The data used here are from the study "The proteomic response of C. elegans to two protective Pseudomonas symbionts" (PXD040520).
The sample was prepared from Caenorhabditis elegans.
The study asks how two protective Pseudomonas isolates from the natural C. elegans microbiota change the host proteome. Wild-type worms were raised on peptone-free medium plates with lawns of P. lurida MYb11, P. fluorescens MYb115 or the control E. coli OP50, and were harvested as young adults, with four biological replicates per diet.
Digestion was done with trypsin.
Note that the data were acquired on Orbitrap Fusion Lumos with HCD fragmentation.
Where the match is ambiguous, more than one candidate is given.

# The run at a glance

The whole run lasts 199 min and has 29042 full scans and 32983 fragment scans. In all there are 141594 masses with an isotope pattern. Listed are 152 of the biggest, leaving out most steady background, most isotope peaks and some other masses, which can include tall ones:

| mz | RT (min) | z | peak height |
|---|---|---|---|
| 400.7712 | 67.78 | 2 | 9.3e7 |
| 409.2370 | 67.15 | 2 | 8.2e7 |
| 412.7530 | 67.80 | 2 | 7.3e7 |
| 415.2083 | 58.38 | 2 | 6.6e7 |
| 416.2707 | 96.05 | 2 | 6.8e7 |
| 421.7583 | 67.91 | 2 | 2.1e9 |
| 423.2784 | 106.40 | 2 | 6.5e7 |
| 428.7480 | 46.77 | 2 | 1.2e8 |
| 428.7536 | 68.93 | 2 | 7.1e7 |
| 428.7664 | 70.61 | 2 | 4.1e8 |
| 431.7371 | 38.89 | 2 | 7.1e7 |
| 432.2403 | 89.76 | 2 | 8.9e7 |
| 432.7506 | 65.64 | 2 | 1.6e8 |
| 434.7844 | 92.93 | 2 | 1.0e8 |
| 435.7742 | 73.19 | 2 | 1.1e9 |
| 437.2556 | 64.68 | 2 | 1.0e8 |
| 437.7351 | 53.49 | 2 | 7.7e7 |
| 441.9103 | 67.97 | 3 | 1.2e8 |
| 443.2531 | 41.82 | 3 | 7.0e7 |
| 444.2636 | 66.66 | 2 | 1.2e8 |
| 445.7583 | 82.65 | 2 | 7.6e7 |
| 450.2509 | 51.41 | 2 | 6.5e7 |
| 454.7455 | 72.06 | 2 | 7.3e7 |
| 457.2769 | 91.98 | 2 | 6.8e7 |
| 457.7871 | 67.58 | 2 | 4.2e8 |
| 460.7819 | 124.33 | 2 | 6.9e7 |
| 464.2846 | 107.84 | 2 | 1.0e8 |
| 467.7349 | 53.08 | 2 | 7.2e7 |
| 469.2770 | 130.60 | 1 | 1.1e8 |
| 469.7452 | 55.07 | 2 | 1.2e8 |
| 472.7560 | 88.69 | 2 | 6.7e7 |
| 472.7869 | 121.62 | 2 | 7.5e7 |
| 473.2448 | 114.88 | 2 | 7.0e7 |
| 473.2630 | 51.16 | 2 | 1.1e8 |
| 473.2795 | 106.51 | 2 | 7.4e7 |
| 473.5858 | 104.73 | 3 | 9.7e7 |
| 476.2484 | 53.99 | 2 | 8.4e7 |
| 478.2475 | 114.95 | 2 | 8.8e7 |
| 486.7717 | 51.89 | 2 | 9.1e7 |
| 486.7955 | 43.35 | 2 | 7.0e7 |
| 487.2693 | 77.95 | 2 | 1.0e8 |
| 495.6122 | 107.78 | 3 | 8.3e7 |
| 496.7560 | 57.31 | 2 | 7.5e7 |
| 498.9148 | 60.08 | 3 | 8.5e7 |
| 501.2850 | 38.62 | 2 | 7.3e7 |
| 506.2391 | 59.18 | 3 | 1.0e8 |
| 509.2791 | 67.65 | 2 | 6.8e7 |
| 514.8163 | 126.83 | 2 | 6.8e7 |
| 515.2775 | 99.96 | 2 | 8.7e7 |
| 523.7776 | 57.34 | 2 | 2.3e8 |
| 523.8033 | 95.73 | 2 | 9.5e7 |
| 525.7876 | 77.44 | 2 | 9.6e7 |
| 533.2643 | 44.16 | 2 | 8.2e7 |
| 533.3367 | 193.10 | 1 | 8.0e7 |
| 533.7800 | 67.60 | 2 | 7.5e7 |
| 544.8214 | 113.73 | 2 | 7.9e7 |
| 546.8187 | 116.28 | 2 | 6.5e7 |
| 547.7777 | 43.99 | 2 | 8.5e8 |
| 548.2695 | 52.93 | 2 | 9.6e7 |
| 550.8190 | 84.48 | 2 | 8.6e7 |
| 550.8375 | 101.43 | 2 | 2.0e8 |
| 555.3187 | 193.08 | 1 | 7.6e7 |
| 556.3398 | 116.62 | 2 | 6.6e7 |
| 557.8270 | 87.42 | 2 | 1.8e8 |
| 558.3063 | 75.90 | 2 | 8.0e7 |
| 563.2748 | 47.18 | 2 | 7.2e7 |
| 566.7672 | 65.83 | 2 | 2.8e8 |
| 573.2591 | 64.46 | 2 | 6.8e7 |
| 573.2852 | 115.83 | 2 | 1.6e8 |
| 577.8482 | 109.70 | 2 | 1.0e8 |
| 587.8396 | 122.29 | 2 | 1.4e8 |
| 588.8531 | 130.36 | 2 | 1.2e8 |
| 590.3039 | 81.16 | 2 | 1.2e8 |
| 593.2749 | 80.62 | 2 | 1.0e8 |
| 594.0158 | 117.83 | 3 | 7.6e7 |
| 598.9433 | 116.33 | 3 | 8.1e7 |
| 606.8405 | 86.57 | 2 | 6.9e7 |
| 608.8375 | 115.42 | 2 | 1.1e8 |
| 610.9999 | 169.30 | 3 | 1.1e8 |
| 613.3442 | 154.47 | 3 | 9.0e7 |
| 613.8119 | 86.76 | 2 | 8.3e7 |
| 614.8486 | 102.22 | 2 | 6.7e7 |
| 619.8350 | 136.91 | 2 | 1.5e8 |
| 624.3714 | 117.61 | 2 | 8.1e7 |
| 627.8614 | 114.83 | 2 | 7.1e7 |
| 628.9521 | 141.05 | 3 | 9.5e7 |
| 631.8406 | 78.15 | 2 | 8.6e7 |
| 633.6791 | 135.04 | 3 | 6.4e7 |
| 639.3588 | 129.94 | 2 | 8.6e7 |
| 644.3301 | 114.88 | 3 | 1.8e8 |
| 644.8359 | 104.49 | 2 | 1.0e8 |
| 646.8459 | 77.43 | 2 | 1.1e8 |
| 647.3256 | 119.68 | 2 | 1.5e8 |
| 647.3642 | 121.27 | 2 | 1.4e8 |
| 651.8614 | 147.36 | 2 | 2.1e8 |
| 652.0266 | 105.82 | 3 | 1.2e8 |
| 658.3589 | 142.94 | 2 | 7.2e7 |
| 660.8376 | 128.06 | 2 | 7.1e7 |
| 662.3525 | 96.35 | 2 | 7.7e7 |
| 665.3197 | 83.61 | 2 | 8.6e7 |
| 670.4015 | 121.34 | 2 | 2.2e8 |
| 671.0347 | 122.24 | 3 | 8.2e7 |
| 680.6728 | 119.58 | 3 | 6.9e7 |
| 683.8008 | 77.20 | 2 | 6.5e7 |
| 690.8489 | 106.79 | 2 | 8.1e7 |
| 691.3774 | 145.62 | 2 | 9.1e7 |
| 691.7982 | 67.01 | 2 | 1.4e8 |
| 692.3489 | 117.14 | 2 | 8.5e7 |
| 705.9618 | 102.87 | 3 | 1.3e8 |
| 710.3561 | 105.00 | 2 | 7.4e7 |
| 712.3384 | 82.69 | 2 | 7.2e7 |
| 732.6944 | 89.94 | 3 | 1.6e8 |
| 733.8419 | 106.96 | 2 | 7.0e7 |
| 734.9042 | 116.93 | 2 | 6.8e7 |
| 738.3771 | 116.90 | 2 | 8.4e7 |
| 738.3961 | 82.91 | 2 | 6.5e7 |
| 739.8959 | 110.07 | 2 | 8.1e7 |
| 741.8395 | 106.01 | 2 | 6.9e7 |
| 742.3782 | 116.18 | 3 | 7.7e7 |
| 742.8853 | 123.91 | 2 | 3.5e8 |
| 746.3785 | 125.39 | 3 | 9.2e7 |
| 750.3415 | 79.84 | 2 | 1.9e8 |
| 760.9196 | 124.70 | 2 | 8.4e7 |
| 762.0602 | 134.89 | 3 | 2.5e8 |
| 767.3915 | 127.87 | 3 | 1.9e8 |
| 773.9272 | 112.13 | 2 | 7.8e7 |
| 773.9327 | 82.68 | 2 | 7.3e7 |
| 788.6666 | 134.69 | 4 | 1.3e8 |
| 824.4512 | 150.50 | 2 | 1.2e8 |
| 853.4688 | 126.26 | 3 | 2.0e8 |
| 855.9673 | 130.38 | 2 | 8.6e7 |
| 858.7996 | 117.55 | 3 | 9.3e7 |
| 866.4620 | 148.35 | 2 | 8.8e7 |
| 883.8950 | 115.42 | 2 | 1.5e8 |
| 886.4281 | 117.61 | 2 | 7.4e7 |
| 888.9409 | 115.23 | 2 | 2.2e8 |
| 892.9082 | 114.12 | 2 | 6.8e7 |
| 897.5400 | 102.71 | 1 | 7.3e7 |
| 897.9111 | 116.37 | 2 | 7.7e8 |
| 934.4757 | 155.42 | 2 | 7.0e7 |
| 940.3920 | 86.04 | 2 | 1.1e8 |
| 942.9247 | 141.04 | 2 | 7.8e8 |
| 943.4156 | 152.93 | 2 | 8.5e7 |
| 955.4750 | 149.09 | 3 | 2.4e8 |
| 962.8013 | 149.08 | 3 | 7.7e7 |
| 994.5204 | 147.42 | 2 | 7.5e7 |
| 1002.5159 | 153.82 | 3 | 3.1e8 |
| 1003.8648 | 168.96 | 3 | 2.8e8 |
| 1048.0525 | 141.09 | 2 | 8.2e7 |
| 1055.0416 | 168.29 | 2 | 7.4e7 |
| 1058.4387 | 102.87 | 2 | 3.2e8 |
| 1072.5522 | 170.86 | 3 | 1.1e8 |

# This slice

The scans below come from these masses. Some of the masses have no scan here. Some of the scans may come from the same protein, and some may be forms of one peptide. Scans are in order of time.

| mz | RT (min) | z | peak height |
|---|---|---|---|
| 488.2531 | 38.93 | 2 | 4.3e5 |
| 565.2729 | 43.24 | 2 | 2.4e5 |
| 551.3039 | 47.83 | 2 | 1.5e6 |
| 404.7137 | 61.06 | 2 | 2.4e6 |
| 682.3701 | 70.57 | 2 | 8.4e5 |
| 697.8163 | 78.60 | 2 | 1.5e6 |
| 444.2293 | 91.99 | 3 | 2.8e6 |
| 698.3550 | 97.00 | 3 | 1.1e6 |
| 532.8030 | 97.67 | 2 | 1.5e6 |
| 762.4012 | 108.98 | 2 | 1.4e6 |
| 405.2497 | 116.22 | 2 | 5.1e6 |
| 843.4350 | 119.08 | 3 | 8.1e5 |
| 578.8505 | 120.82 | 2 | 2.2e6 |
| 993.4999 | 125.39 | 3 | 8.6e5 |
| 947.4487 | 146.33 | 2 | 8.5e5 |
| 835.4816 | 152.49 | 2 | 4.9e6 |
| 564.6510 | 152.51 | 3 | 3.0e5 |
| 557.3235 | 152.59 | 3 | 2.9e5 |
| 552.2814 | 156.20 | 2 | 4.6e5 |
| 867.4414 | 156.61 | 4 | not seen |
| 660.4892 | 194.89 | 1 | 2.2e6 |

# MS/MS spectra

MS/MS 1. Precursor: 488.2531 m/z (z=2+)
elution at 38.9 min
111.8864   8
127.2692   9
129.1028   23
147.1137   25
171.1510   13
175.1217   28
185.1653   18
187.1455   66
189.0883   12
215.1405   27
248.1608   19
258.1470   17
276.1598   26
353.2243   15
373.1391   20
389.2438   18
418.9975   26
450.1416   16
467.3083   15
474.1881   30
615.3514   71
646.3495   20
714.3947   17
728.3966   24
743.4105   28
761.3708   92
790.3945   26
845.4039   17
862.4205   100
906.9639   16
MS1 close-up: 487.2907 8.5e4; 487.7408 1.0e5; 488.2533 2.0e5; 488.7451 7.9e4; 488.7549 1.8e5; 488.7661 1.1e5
Annotation: 147.1137 (y1), 276.1598 (y2), 389.2438 (y3), 646.3495 (y5), 761.3708 (y6), 862.4205 (y7), 215.1405 (b2), 129.1028 (y1-18), 258.1470 (y2-18), 845.4039 (y7-17), 187.1455 (a2), 373.1391 (int(DEQ)), 474.1881 (int(TDEQ))
Putative IDs:
#1 LTDEQIEK (prob. 99%)
From: Ribosome biogenesis protein BOP1 homolog (Y48B6A.1, Q9U2A9)

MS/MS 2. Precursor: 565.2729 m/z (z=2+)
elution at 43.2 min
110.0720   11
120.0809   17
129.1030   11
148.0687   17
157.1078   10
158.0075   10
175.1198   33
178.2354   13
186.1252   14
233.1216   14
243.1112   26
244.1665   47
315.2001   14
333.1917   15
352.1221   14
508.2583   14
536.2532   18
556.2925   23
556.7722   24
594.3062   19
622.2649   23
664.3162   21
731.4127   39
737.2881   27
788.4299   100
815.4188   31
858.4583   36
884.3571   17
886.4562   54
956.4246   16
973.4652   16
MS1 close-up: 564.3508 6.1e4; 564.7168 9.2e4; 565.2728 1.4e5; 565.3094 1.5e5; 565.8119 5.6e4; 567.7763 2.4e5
Annotation: 175.1198 (y1), 594.3062 (y5), 536.2532 (b4), 157.1078 (y1-18), 956.4246 (y8-17), 120.0809 (immonium F)
Putative IDs:
#1 RYTDSAFNR (prob. 50%)
From: Uncharacterized protein (CELE_R13H4.2, A5Z2W3), if the peptide is right

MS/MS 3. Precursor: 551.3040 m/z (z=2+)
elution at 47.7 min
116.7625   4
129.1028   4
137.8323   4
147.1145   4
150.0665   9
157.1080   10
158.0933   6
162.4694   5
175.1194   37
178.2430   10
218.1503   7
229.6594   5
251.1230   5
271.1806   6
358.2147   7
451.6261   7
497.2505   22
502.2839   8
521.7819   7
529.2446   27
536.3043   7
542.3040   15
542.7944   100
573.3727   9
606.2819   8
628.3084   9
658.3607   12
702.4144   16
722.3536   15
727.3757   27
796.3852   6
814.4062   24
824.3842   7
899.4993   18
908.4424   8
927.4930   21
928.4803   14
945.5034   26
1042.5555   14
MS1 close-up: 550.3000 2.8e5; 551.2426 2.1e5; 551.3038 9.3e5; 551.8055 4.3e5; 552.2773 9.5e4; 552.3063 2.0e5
Annotation: 175.1194 (y1), 573.3727 (y5), 702.4144 (y6), 945.5034 (y8), 529.2446 (b4), 628.3084 (b5), 727.3757 (b6), 814.4062 (b7), 927.4930 (b8), 157.1080 (y1-18), 158.0933 (y1-17), 271.1806 (y2-17), 358.2147 (y3-17), 928.4803 (y8-17), 899.4993 (a8), 542.3040 (precursor-18^2), 542.7944 (precursor-17^2)
Putative IDs:
#1 RNEEVVSIR (prob. 99%)
From: Importin subunit alpha-3 (ima-3, Q19969)

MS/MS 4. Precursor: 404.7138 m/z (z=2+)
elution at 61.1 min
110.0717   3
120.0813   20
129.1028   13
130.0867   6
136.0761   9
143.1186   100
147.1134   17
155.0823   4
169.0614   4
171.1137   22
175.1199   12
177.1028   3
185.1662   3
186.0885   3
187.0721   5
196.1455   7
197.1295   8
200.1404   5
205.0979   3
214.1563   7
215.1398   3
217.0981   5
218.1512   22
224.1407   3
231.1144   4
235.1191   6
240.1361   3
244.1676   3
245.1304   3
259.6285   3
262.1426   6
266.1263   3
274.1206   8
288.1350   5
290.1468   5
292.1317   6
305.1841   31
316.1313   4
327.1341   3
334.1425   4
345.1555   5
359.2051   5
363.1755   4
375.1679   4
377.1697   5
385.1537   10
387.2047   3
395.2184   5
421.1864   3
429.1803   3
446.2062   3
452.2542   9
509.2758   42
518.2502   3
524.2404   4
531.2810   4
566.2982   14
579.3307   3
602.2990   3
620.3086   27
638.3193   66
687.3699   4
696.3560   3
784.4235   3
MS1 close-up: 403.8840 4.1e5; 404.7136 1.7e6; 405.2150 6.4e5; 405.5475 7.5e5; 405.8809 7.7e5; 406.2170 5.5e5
Annotation: 147.1134 (y1), 218.1512 (y2), 305.1841 (y3), 452.2542 (y4), 509.2758 (y5), 638.3193 (y6), 171.1137 (b2), 129.1028 (y1-18), 130.0867 (y1-17), 200.1404 (y2-18), 620.3086 (y6-18), 143.1186 (a2), 169.0614 (int(EG-18)), 177.1028 (int(GF-28)), 187.0721 (int(EG)), 205.0979 (int(GF)), 274.1206 (int(GFS-18)), 292.1317 (int(GFS)), 316.1313 (int(EGF-18)), 334.1425 (int(EGF)), 120.0813 (immonium F)
Putative IDs:
#1 GLEGFSAK (prob. 99%)
From: Long chain fatty acid elongase 5 (elo-5, Q20300)

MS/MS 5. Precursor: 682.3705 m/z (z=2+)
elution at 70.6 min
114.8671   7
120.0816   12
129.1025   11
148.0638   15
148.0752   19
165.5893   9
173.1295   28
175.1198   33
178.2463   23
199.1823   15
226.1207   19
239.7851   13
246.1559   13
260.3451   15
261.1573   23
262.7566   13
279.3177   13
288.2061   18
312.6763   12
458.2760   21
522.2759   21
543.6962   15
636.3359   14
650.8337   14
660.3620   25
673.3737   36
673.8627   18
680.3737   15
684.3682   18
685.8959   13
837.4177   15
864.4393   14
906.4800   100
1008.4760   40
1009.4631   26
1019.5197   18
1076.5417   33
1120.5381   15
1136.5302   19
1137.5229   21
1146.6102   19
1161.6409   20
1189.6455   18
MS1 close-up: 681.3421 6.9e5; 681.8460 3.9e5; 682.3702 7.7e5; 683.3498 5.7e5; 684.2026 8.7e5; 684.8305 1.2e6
Annotation: 175.1198 (y1), 288.2061 (y2), 906.4800 (y8), 458.2760 (b4), 1019.5197 (b9), 1076.5417 (b10), 1189.6455 (b11), 1146.6102 (y10-17), 173.1295 (a2), 1161.6409 (a11), 673.3737 (precursor-18^2), 673.8627 (precursor-17^2), 120.0816 (immonium F)
Putative IDs:
#1 SLRTAVDEFGLR (prob. 30%)
From: F-box domain-containing protein (fbxa-59, Q9TZ27), if the peptide is right

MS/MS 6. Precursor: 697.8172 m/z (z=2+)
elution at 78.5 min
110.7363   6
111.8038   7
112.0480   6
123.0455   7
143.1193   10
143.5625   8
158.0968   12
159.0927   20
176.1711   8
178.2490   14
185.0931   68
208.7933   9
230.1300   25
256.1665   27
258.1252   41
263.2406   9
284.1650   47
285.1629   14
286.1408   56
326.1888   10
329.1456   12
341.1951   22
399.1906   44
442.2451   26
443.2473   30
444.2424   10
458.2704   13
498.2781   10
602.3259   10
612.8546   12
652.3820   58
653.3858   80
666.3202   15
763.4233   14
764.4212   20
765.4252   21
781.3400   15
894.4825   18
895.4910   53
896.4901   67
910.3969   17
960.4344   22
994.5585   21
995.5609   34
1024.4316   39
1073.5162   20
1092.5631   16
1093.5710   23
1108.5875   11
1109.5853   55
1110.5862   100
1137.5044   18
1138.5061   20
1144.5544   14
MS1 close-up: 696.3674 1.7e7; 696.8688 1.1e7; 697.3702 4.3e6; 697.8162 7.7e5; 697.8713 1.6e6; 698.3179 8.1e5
Annotation: 666.3202 (y6), 781.3400 (y7), 910.3969 (y8), 1024.4316 (y9), 1137.5044 (y10), 258.1252 (b2), 960.4344 (y9-64), 1073.5162 (y10-64), 1144.5544 (y11-64), 230.1300 (a2), 159.0927 (immonium W), 1138.5061 (y10 13C)
Putative IDs:
#1 WALNEDAM[Oxidation]ATEK (prob. 90%)
From: Transaldolase (tald-1, Q966C7)

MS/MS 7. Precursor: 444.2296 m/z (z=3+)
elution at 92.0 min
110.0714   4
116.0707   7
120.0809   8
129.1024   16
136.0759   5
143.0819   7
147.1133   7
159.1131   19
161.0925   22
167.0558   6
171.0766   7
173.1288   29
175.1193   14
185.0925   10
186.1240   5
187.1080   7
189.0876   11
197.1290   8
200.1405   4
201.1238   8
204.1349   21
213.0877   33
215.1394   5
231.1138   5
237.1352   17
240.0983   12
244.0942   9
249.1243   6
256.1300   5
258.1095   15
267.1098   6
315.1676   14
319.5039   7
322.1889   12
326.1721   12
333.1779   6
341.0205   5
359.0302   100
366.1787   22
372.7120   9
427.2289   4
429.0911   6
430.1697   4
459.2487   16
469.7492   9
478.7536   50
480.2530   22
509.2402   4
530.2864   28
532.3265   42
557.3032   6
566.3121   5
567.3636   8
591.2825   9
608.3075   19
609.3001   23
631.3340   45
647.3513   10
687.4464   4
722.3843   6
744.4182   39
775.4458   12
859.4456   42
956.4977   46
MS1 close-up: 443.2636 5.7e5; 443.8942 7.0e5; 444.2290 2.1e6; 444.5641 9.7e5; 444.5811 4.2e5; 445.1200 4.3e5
Annotation: 175.1193 (y1), 322.1889 (y2), 459.2487 (y3), 530.2864 (y4), 631.3340 (y5), 744.4182 (y6), 372.7120 (y6^2), 859.4456 (y7), 956.4977 (y8), 478.7536 (y8^2), 189.0876 (b2), 469.7492 (y8-18^2), 171.0766 (b2-18), 258.1095 (b3-18), 161.0925 (a2), 326.1721 (int(PDL)), 110.0714 (immonium H), 120.0809 (immonium F)
Putative IDs:
#1 TSSVPDLTAHFR (prob. 99%)
From: Uncharacterized protein (CELE_R13H4.2, A5Z2W3)

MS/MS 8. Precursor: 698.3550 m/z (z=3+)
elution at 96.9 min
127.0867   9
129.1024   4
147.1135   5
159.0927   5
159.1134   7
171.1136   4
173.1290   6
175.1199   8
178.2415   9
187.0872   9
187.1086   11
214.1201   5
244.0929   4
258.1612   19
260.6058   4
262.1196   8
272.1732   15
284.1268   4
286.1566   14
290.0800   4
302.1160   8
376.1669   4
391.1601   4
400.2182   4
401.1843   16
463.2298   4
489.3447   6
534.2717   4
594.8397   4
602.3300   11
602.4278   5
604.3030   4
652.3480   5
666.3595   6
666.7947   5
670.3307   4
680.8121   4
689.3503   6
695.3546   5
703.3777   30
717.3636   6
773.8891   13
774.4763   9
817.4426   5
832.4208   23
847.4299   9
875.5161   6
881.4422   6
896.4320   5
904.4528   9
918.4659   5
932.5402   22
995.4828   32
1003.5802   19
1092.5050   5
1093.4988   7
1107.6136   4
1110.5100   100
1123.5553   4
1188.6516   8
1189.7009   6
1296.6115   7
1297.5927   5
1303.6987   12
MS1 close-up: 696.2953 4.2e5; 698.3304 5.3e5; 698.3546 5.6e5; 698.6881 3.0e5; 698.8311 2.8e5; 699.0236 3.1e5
Annotation: 147.1135 (y1), 489.3447 (y4), 602.4278 (y5), 774.4763 (y7), 875.5161 (y8), 932.5402 (y9), 1003.5802 (y10), 1188.6516 (y13), 594.8397 (y13^2), 1303.6987 (y14), 652.3480 (y14^2), 773.8891 (y16^2), 847.4299 (y17^2), 904.4528 (y18^2), 187.1086 (b2), 400.2182 (b4), 129.1024 (y1-18), 159.1134 (a2), 391.1601 (int(FNE))
Putative IDs:
#1 VSVNFNEN[Deamidated]GGAAGTGDITLKK (prob. 98%)
From: Chromatin target of PRMT1 protein C-terminal domain-containing protein (aly-2, O62183)

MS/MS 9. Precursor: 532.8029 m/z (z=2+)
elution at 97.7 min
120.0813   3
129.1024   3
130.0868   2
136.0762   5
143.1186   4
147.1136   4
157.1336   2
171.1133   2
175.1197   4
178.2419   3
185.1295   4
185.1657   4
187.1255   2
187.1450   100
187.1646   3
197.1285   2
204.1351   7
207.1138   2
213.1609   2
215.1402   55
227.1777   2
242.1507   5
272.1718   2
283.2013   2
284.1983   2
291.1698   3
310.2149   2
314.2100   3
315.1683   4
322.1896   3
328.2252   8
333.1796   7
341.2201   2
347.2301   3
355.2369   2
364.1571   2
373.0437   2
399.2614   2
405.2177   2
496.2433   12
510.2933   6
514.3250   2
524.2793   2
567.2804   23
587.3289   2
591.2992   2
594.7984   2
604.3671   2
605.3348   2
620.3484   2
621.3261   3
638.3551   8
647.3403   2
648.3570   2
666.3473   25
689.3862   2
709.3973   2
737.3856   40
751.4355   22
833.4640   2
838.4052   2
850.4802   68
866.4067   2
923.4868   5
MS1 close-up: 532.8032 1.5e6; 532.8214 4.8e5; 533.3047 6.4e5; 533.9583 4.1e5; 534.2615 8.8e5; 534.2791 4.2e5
Annotation: 147.1136 (y1), 204.1351 (y2), 333.1796 (y3), 496.2433 (y4), 567.2804 (y5), 666.3473 (y6), 737.3856 (y7), 850.4802 (y8), 215.1402 (b2), 328.2252 (b3), 399.2614 (b4), 129.1024 (y1-18), 130.0868 (y1-17), 315.1683 (y3-18), 197.1285 (b2-18), 310.2149 (b3-18), 187.1450 (a2), 143.1186 (int(AV-28)), 157.1336 (int(LA-28)), 171.1133 (int(AV)), 185.1295 (int(LA)), 227.1777 (int(LL)), 242.1507 (int(AVA)), 284.1983 (int(LAV)), 355.2369 (int(LAVA)), 405.2177 (int(AVAY)), 136.0762 (immonium Y)
Putative IDs:
#1 TLLAVAYEGK (prob. 99%)
From: Ribosome biogenesis protein BOP1 homolog (Y48B6A.1, Q9U2A9)

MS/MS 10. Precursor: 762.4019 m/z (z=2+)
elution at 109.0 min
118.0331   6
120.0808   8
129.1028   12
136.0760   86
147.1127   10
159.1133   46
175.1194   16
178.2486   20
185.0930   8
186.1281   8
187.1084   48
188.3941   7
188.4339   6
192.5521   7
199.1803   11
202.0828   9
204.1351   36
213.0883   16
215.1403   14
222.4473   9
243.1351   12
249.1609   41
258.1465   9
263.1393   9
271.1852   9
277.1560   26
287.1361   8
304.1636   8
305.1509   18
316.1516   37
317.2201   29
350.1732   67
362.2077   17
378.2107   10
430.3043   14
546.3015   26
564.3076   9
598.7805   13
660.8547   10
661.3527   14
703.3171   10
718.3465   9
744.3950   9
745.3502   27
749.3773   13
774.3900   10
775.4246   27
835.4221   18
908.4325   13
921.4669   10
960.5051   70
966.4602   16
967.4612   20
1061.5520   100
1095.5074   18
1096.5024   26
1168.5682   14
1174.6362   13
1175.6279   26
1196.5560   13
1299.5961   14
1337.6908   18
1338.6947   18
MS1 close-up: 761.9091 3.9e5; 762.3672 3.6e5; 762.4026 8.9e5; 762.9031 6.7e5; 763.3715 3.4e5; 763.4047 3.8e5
Annotation: 147.1127 (y1), 204.1351 (y2), 317.2201 (y3), 430.3043 (y4), 775.4246 (y7), 960.5051 (y9), 1061.5520 (y10), 1174.6362 (y11), 1337.6908 (y12), 187.1084 (b2), 350.1732 (b3), 564.3076 (b5), 129.1028 (y1-18), 159.1133 (a2), 215.1403 (int(LT)), 243.1351 (int(EI)), 249.1609 (int(YL-28)), 263.1393 (int(VY)), 277.1560 (int(YL)), 287.1361 (int(TGQ)), 136.0760 (immonium Y), 1338.6947 (y12 13C)
Putative IDs:
#1 SVYLTGQTDEILGK (prob. 99%)
From: Nuclear pore protein (npp-13, Q9BKT9)

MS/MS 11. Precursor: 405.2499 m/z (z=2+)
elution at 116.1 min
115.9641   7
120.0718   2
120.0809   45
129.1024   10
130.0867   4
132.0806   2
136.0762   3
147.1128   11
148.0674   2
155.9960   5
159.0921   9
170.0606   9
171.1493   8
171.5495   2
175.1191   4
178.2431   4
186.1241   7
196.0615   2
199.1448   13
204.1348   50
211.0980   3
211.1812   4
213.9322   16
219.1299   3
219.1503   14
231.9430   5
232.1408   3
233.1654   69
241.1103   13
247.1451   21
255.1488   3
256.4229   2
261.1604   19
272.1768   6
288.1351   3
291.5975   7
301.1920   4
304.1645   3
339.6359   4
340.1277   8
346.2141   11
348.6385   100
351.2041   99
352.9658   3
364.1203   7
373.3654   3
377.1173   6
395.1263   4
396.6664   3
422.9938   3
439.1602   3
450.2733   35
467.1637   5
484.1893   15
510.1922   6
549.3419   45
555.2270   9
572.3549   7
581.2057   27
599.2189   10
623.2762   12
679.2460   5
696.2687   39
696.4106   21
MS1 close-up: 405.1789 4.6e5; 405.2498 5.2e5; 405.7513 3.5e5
Annotation: 147.1128 (y1), 204.1348 (y2), 351.2041 (y3), 450.2733 (y4), 549.3419 (y5), 696.4106 (y6), 261.1604 (b2), 129.1024 (y1-18), 130.0867 (y1-17), 186.1241 (y2-18), 233.1654 (a2), 171.1493 (int(VV-28)), 199.1448 (int(VV)), 219.1503 (int(FV-28)), 247.1451 (int(FV)), 304.1645 (int(VFG)), 346.2141 (int(FVV)), 120.0809 (immonium F)
Putative IDs:
#1 LFVVFGK (prob. 98%)
From: Transaldolase (tald-1, Q966C7)

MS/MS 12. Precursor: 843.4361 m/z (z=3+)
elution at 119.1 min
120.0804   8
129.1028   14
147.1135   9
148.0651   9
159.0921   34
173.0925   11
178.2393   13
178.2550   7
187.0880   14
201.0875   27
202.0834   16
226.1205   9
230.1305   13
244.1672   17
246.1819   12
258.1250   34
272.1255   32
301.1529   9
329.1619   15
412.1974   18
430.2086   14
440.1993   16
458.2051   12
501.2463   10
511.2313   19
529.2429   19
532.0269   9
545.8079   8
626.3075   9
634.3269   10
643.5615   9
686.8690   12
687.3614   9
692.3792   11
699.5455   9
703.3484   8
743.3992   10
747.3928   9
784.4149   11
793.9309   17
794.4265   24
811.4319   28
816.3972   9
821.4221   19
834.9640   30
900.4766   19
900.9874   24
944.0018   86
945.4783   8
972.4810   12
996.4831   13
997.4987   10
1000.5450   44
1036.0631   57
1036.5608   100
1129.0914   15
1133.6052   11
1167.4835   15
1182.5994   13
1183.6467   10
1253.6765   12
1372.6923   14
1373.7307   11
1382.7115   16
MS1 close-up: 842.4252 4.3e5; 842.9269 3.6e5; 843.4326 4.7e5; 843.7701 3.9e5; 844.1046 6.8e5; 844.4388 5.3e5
Annotation: 147.1135 (y1), 246.1819 (y2), 634.3269 (y5), 1372.6923 (y12), 743.3992 (y13^2), 793.9309 (y14^2), 900.4766 (y16^2), 944.0018 (y17^2), 1000.5450 (y18^2), 1036.0631 (y19^2), 1129.0914 (y20^2), 201.0875 (b2), 272.1255 (b3), 458.2051 (b4), 529.2429 (b5), 129.1028 (y1-18), 440.1993 (b4-18), 511.2313 (b5-18), 1182.5994 (b22-18^2), 173.0925 (a2), 430.2086 (a4), 501.2463 (a5), 202.0834 (int(SN)), 230.1305 (int(AW-28)), 258.1250 (int(AW)), 301.1529 (int(SNV)), 329.1619 (int(AAW)), 159.0921 (immonium W), 794.4265 (y14^2 13C), 1036.5608 (y19^2 13C)
Putative IDs:
#1 EAAWAISNVTISGRPNQVEQMVK (prob. 99%)
From: Importin subunit alpha-3 (ima-3, Q19969)

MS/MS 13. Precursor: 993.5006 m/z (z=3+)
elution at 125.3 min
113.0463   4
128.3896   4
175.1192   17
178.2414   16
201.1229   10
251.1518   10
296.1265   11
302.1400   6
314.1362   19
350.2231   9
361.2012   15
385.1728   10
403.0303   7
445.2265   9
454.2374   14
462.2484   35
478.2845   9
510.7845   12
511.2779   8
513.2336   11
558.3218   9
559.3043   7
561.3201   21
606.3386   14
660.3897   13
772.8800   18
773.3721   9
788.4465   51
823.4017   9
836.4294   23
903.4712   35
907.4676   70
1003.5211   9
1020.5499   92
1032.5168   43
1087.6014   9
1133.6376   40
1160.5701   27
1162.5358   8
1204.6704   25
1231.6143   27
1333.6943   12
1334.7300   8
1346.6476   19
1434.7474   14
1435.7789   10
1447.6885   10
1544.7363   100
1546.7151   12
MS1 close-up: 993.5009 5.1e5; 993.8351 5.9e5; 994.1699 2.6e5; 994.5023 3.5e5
Annotation: 175.1192 (y1), 361.2012 (y2), 462.2484 (y3), 561.3201 (y4), 660.3897 (y5), 788.4465 (y7), 903.4712 (y8), 1032.5168 (y9), 1160.5701 (y10), 1231.6143 (y11), 1346.6476 (y12), 1447.6885 (y13), 1544.7363 (y14), 772.8800 (y14^2), 823.4017 (y15^2), 251.1518 (b2), 350.2231 (b3), 478.2845 (b4), 606.3386 (b5), 836.4294 (b7), 907.4676 (b8), 454.2374 (b8^2), 1020.5499 (b9), 510.7845 (b9^2), 1133.6376 (b10), 1204.6704 (b11), 1333.6943 (b12), 1434.7474 (b13), 445.2265 (y3-17), 1003.5211 (b9-17), 558.3218 (b10-18^2), 201.1229 (int(VT)), 296.1265 (int(PTD-18)), 314.1362 (int(PTD)), 385.1728 (int(PTDA)), 513.2336 (int(PTDAQ))
Putative IDs:
#1 LHVQQTEALLAETPTDAQEDGAVVTWR (prob. 99%)
From: Ribosome biogenesis protein BOP1 homolog (Y48B6A.1, Q9U2A9)

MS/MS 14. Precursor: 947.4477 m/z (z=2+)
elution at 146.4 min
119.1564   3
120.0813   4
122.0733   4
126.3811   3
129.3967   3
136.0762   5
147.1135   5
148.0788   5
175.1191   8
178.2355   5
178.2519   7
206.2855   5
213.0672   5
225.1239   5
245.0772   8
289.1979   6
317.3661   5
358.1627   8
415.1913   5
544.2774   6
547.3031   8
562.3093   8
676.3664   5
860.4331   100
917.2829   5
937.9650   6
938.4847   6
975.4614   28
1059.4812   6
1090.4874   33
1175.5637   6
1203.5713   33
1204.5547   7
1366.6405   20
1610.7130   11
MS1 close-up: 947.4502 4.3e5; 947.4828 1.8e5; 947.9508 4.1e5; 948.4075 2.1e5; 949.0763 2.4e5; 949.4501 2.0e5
Annotation: 175.1191 (y1), 547.3031 (y4), 860.4331 (y7), 975.4614 (y8), 1090.4874 (y9), 1203.5713 (y10), 1366.6405 (y11), 1610.7130 (y13), 245.0772 (int(DE)), 358.1627 (int(IDE)), 136.0762 (immonium Y)
Putative IDs:
#1 GLIDEYLDDPSEVIC[Carbamidomethyl]R (prob. 99%)
From: Nuclear pore protein (npp-13, Q9BKT9)

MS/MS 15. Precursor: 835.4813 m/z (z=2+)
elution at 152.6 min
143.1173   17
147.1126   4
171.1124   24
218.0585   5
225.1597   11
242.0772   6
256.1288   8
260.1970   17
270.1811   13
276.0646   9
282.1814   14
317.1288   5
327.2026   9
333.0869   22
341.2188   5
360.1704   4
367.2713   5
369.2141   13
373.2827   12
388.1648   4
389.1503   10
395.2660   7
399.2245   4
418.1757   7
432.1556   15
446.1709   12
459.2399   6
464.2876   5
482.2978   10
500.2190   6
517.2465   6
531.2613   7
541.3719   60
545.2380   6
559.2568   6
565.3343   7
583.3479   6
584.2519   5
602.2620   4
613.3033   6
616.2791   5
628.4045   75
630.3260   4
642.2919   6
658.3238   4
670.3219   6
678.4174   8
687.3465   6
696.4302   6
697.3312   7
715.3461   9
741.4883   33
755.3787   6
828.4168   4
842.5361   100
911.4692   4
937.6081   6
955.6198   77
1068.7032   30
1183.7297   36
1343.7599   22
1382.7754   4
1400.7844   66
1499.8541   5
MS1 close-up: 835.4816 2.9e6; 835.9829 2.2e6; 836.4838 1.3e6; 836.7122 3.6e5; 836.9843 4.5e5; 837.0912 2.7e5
Annotation: 147.1126 (y1), 260.1970 (y2), 373.2827 (y3), 541.3719 (y5), 628.4045 (y6), 741.4883 (y7), 842.5361 (y8), 955.6198 (y9), 1068.7032 (y10), 1183.7297 (y11), 1343.7599 (y12), 1400.7844 (y13), 1499.8541 (y14), 171.1124 (b2), 270.1811 (b3), 327.2026 (b4), 602.2620 (b6), 715.3461 (b7), 937.6081 (y9-18), 1382.7754 (y13-18), 584.2519 (b6-18), 697.3312 (b7-18), 911.4692 (b9-18), 143.1173 (a2), 687.3465 (a7), 218.0585 (int(GC[Carbamidomethyl])), 256.1288 (int(SPA)), 276.0646 (int(C[Carbamidomethyl]D)), 282.1814 (int(PAL)), 317.1288 (int(VGC[Carbamidomethyl])), 333.0869 (int(GC[Carbamidomethyl]D)), 369.2141 (int(ISPA)), 389.1503 (int(C[Carbamidomethyl]DL)), 395.2660 (int(PALL)), 399.2245 (int(TISP)), 432.1556 (int(VGC[Carbamidomethyl]D)), 446.1709 (int(GC[Carbamidomethyl]DL))
Putative IDs:
#1 GLVGC[Carbamidomethyl]DLLTISPALLK (prob. 99%)
From: Transaldolase (tald-1, Q966C7)

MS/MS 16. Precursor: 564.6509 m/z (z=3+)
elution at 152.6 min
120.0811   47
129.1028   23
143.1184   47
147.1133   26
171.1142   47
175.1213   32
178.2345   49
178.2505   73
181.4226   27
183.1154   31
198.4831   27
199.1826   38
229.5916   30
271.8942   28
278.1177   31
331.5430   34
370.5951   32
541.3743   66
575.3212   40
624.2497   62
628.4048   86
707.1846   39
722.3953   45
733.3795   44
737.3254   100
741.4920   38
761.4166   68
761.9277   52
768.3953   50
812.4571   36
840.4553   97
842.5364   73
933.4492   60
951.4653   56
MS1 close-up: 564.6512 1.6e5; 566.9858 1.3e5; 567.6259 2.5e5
Compared with scan 15, the neutral mass is about 21.98 Da heavier. Shared peaks include that scan's b2, y1, y5, y6, y7 and y8. Shifted by that mass: scan 15's b6 to 624.2497, b7 to 737.3254.
Annotation: 147.1133 (y1), 541.3743 (y5), 628.4048 (y6), 741.4920 (y7), 842.5364 (y8), 761.4166 (y14^2), 171.1142 (b2), 624.2497 (b6), 737.3254 (b7), 951.4653 (b9), 129.1028 (y1-18), 933.4492 (b9-18), 143.1184 (a2)
Putative IDs:
#1 GLVGC[Carbamidomethyl]DLLTISPALLK, carrying a sodium ion in place of a proton (+21.982 Da) at an undetermined site (prob. 90%)
From: Transaldolase (tald-1, Q966C7)

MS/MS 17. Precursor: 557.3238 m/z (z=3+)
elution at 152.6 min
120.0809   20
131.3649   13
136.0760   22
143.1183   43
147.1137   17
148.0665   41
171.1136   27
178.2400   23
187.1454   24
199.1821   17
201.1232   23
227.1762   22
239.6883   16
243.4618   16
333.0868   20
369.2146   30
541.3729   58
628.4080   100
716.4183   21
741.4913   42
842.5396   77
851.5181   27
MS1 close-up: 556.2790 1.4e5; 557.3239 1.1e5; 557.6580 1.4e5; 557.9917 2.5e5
Same neutral mass as scan 15, at another charge and at about the same time. Recurring here: scan 15's b2, y1, y5, y6, y7 and y8.
Annotation: 147.1137 (y1), 187.1454 (y3^2), 541.3729 (y5), 628.4080 (y6), 741.4913 (y7), 842.5396 (y8), 171.1136 (b2), 143.1183 (a2), 199.1821 (int(LL-28)), 201.1232 (int(IS)), 227.1762 (int(LL)), 333.0868 (int(GC[Carbamidomethyl]D)), 369.2146 (int(ISPA))
Putative IDs:
#1 GLVGC[Carbamidomethyl]DLLTISPALLK (prob. 90%)
From: Transaldolase (tald-1, Q966C7)

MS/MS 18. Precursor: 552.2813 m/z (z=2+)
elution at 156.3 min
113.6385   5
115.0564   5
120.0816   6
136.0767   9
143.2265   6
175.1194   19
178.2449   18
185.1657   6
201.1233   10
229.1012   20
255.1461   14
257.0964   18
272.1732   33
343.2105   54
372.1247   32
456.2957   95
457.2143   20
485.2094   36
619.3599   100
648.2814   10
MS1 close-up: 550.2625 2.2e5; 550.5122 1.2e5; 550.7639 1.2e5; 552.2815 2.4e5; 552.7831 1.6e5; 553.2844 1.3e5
Annotation: 175.1194 (y1), 272.1732 (y2), 343.2105 (y3), 456.2957 (y4), 619.3599 (y5), 257.0964 (b2), 372.1247 (b3), 485.2094 (b4), 255.1461 (y2-17), 229.1012 (a2), 457.2143 (a4), 136.0767 (immonium Y)
Putative IDs:
#1 C[Pyro-carbamidomethyl]LDLYLAPR (prob. 75%)
From: Ribosome biogenesis protein BOP1 homolog (Y48B6A.1, Q9U2A9), if the peptide is right

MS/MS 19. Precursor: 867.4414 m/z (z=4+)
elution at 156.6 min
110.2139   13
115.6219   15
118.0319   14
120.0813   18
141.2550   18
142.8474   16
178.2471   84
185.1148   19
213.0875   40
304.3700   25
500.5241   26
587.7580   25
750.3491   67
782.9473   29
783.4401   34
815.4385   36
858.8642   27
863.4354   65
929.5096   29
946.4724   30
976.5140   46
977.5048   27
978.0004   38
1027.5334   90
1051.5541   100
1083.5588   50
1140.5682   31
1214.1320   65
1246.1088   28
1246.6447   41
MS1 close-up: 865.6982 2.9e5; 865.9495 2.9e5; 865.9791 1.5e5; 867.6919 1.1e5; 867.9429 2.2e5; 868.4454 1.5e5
Annotation: 978.0004 (y16^2), 1083.5588 (y18^2), 1246.1088 (y21^2), 750.3491 (b7), 863.4354 (b8), 976.5140 (b9), 1051.5541 (y18-64^2), 1214.1320 (y21-64^2), 120.0813 (immonium F)
Putative IDs:
#1 IHADPTDLLPDLPNPNDLRPFPTTLAFYM[Oxidation]R (prob. 60%)
From: Ribosome biogenesis protein BOP1 homolog (Y48B6A.1, Q9U2A9), if the peptide is right

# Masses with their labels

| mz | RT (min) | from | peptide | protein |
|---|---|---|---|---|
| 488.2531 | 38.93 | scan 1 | LTDEQIEK | Y48B6A.1 |
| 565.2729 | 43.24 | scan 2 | RYTDSAFNR (only a guess) | Uncharacterized protein (A5Z2W3), if the peptide is right |
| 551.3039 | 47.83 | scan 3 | RNEEVVSIR | ima-3 |
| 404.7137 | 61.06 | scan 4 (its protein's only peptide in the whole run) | GLEGFSAK | elo-5 (rests on one peptide) |
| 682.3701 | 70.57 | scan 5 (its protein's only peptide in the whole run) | SLRTAVDEFGLR (only a guess) | fbxa-59, if the peptide is right (rests on one peptide) |
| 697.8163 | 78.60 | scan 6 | WALNEDAM[Oxidation]ATEK | tald-1 |
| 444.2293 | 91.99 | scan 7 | TSSVPDLTAHFR | Uncharacterized protein (A5Z2W3) |
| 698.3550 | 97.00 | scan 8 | VSVNFNEN[Deamidated]GGAAGTGDITLKK | aly-2 |
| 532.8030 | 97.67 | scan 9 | TLLAVAYEGK | Y48B6A.1 |
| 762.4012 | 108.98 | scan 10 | SVYLTGQTDEILGK | npp-13 |
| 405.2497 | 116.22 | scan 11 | LFVVFGK | tald-1 |
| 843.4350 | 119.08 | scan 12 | EAAWAISNVTISGRPNQVEQMVK | ima-3 |
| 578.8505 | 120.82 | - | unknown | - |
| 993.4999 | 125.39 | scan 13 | LHVQQTEALLAETPTDAQEDGAVVTWR | Y48B6A.1 |
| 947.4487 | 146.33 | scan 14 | GLIDEYLDDPSEVIC[Carbamidomethyl]R | npp-13 |
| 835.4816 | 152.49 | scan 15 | GLVGC[Carbamidomethyl]DLLTISPALLK | tald-1 |
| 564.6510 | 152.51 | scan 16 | GLVGC[Carbamidomethyl]DLLTISPALLK + a sodium ion in place of a proton (+21.982 Da) (site open) | tald-1 |
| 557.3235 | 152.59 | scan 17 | GLVGC[Carbamidomethyl]DLLTISPALLK | tald-1 |
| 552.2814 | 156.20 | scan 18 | C[Pyro-carbamidomethyl]LDLYLAPR (uncertain) | Y48B6A.1, if the peptide is right |
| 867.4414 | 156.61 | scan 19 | IHADPTDLLPDLPNPNDLRPFPTTLAFYM[Oxidation]R (uncertain) | Y48B6A.1, if the peptide is right |
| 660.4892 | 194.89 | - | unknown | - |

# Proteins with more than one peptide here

- Scans 1, 9 and 13: 3 peptides of Ribosome biogenesis protein BOP1 homolog (Y48B6A.1, Q9U2A9). These scans cover residues 122-129, 401-410 and 423-449 of its 674 residues. Scans 18 and 19 may belong here too.
- Scans 3 and 12: 2 peptides of Importin subunit alpha-3 (ima-3, Q19969). These scans cover residues 22-30 and 380-402 of its 514 residues.
- Scans 6, 11, 15, 16 and 17: 3 peptides of Transaldolase (tald-1, Q966C7). These scans cover residues 76-82, 235-250 and 285-296 of its 319 residues.
- Scans 10 and 14: 2 peptides of Nuclear pore protein (npp-13, Q9BKT9). These scans cover residues 545-558 and 568-583 of its 787 residues.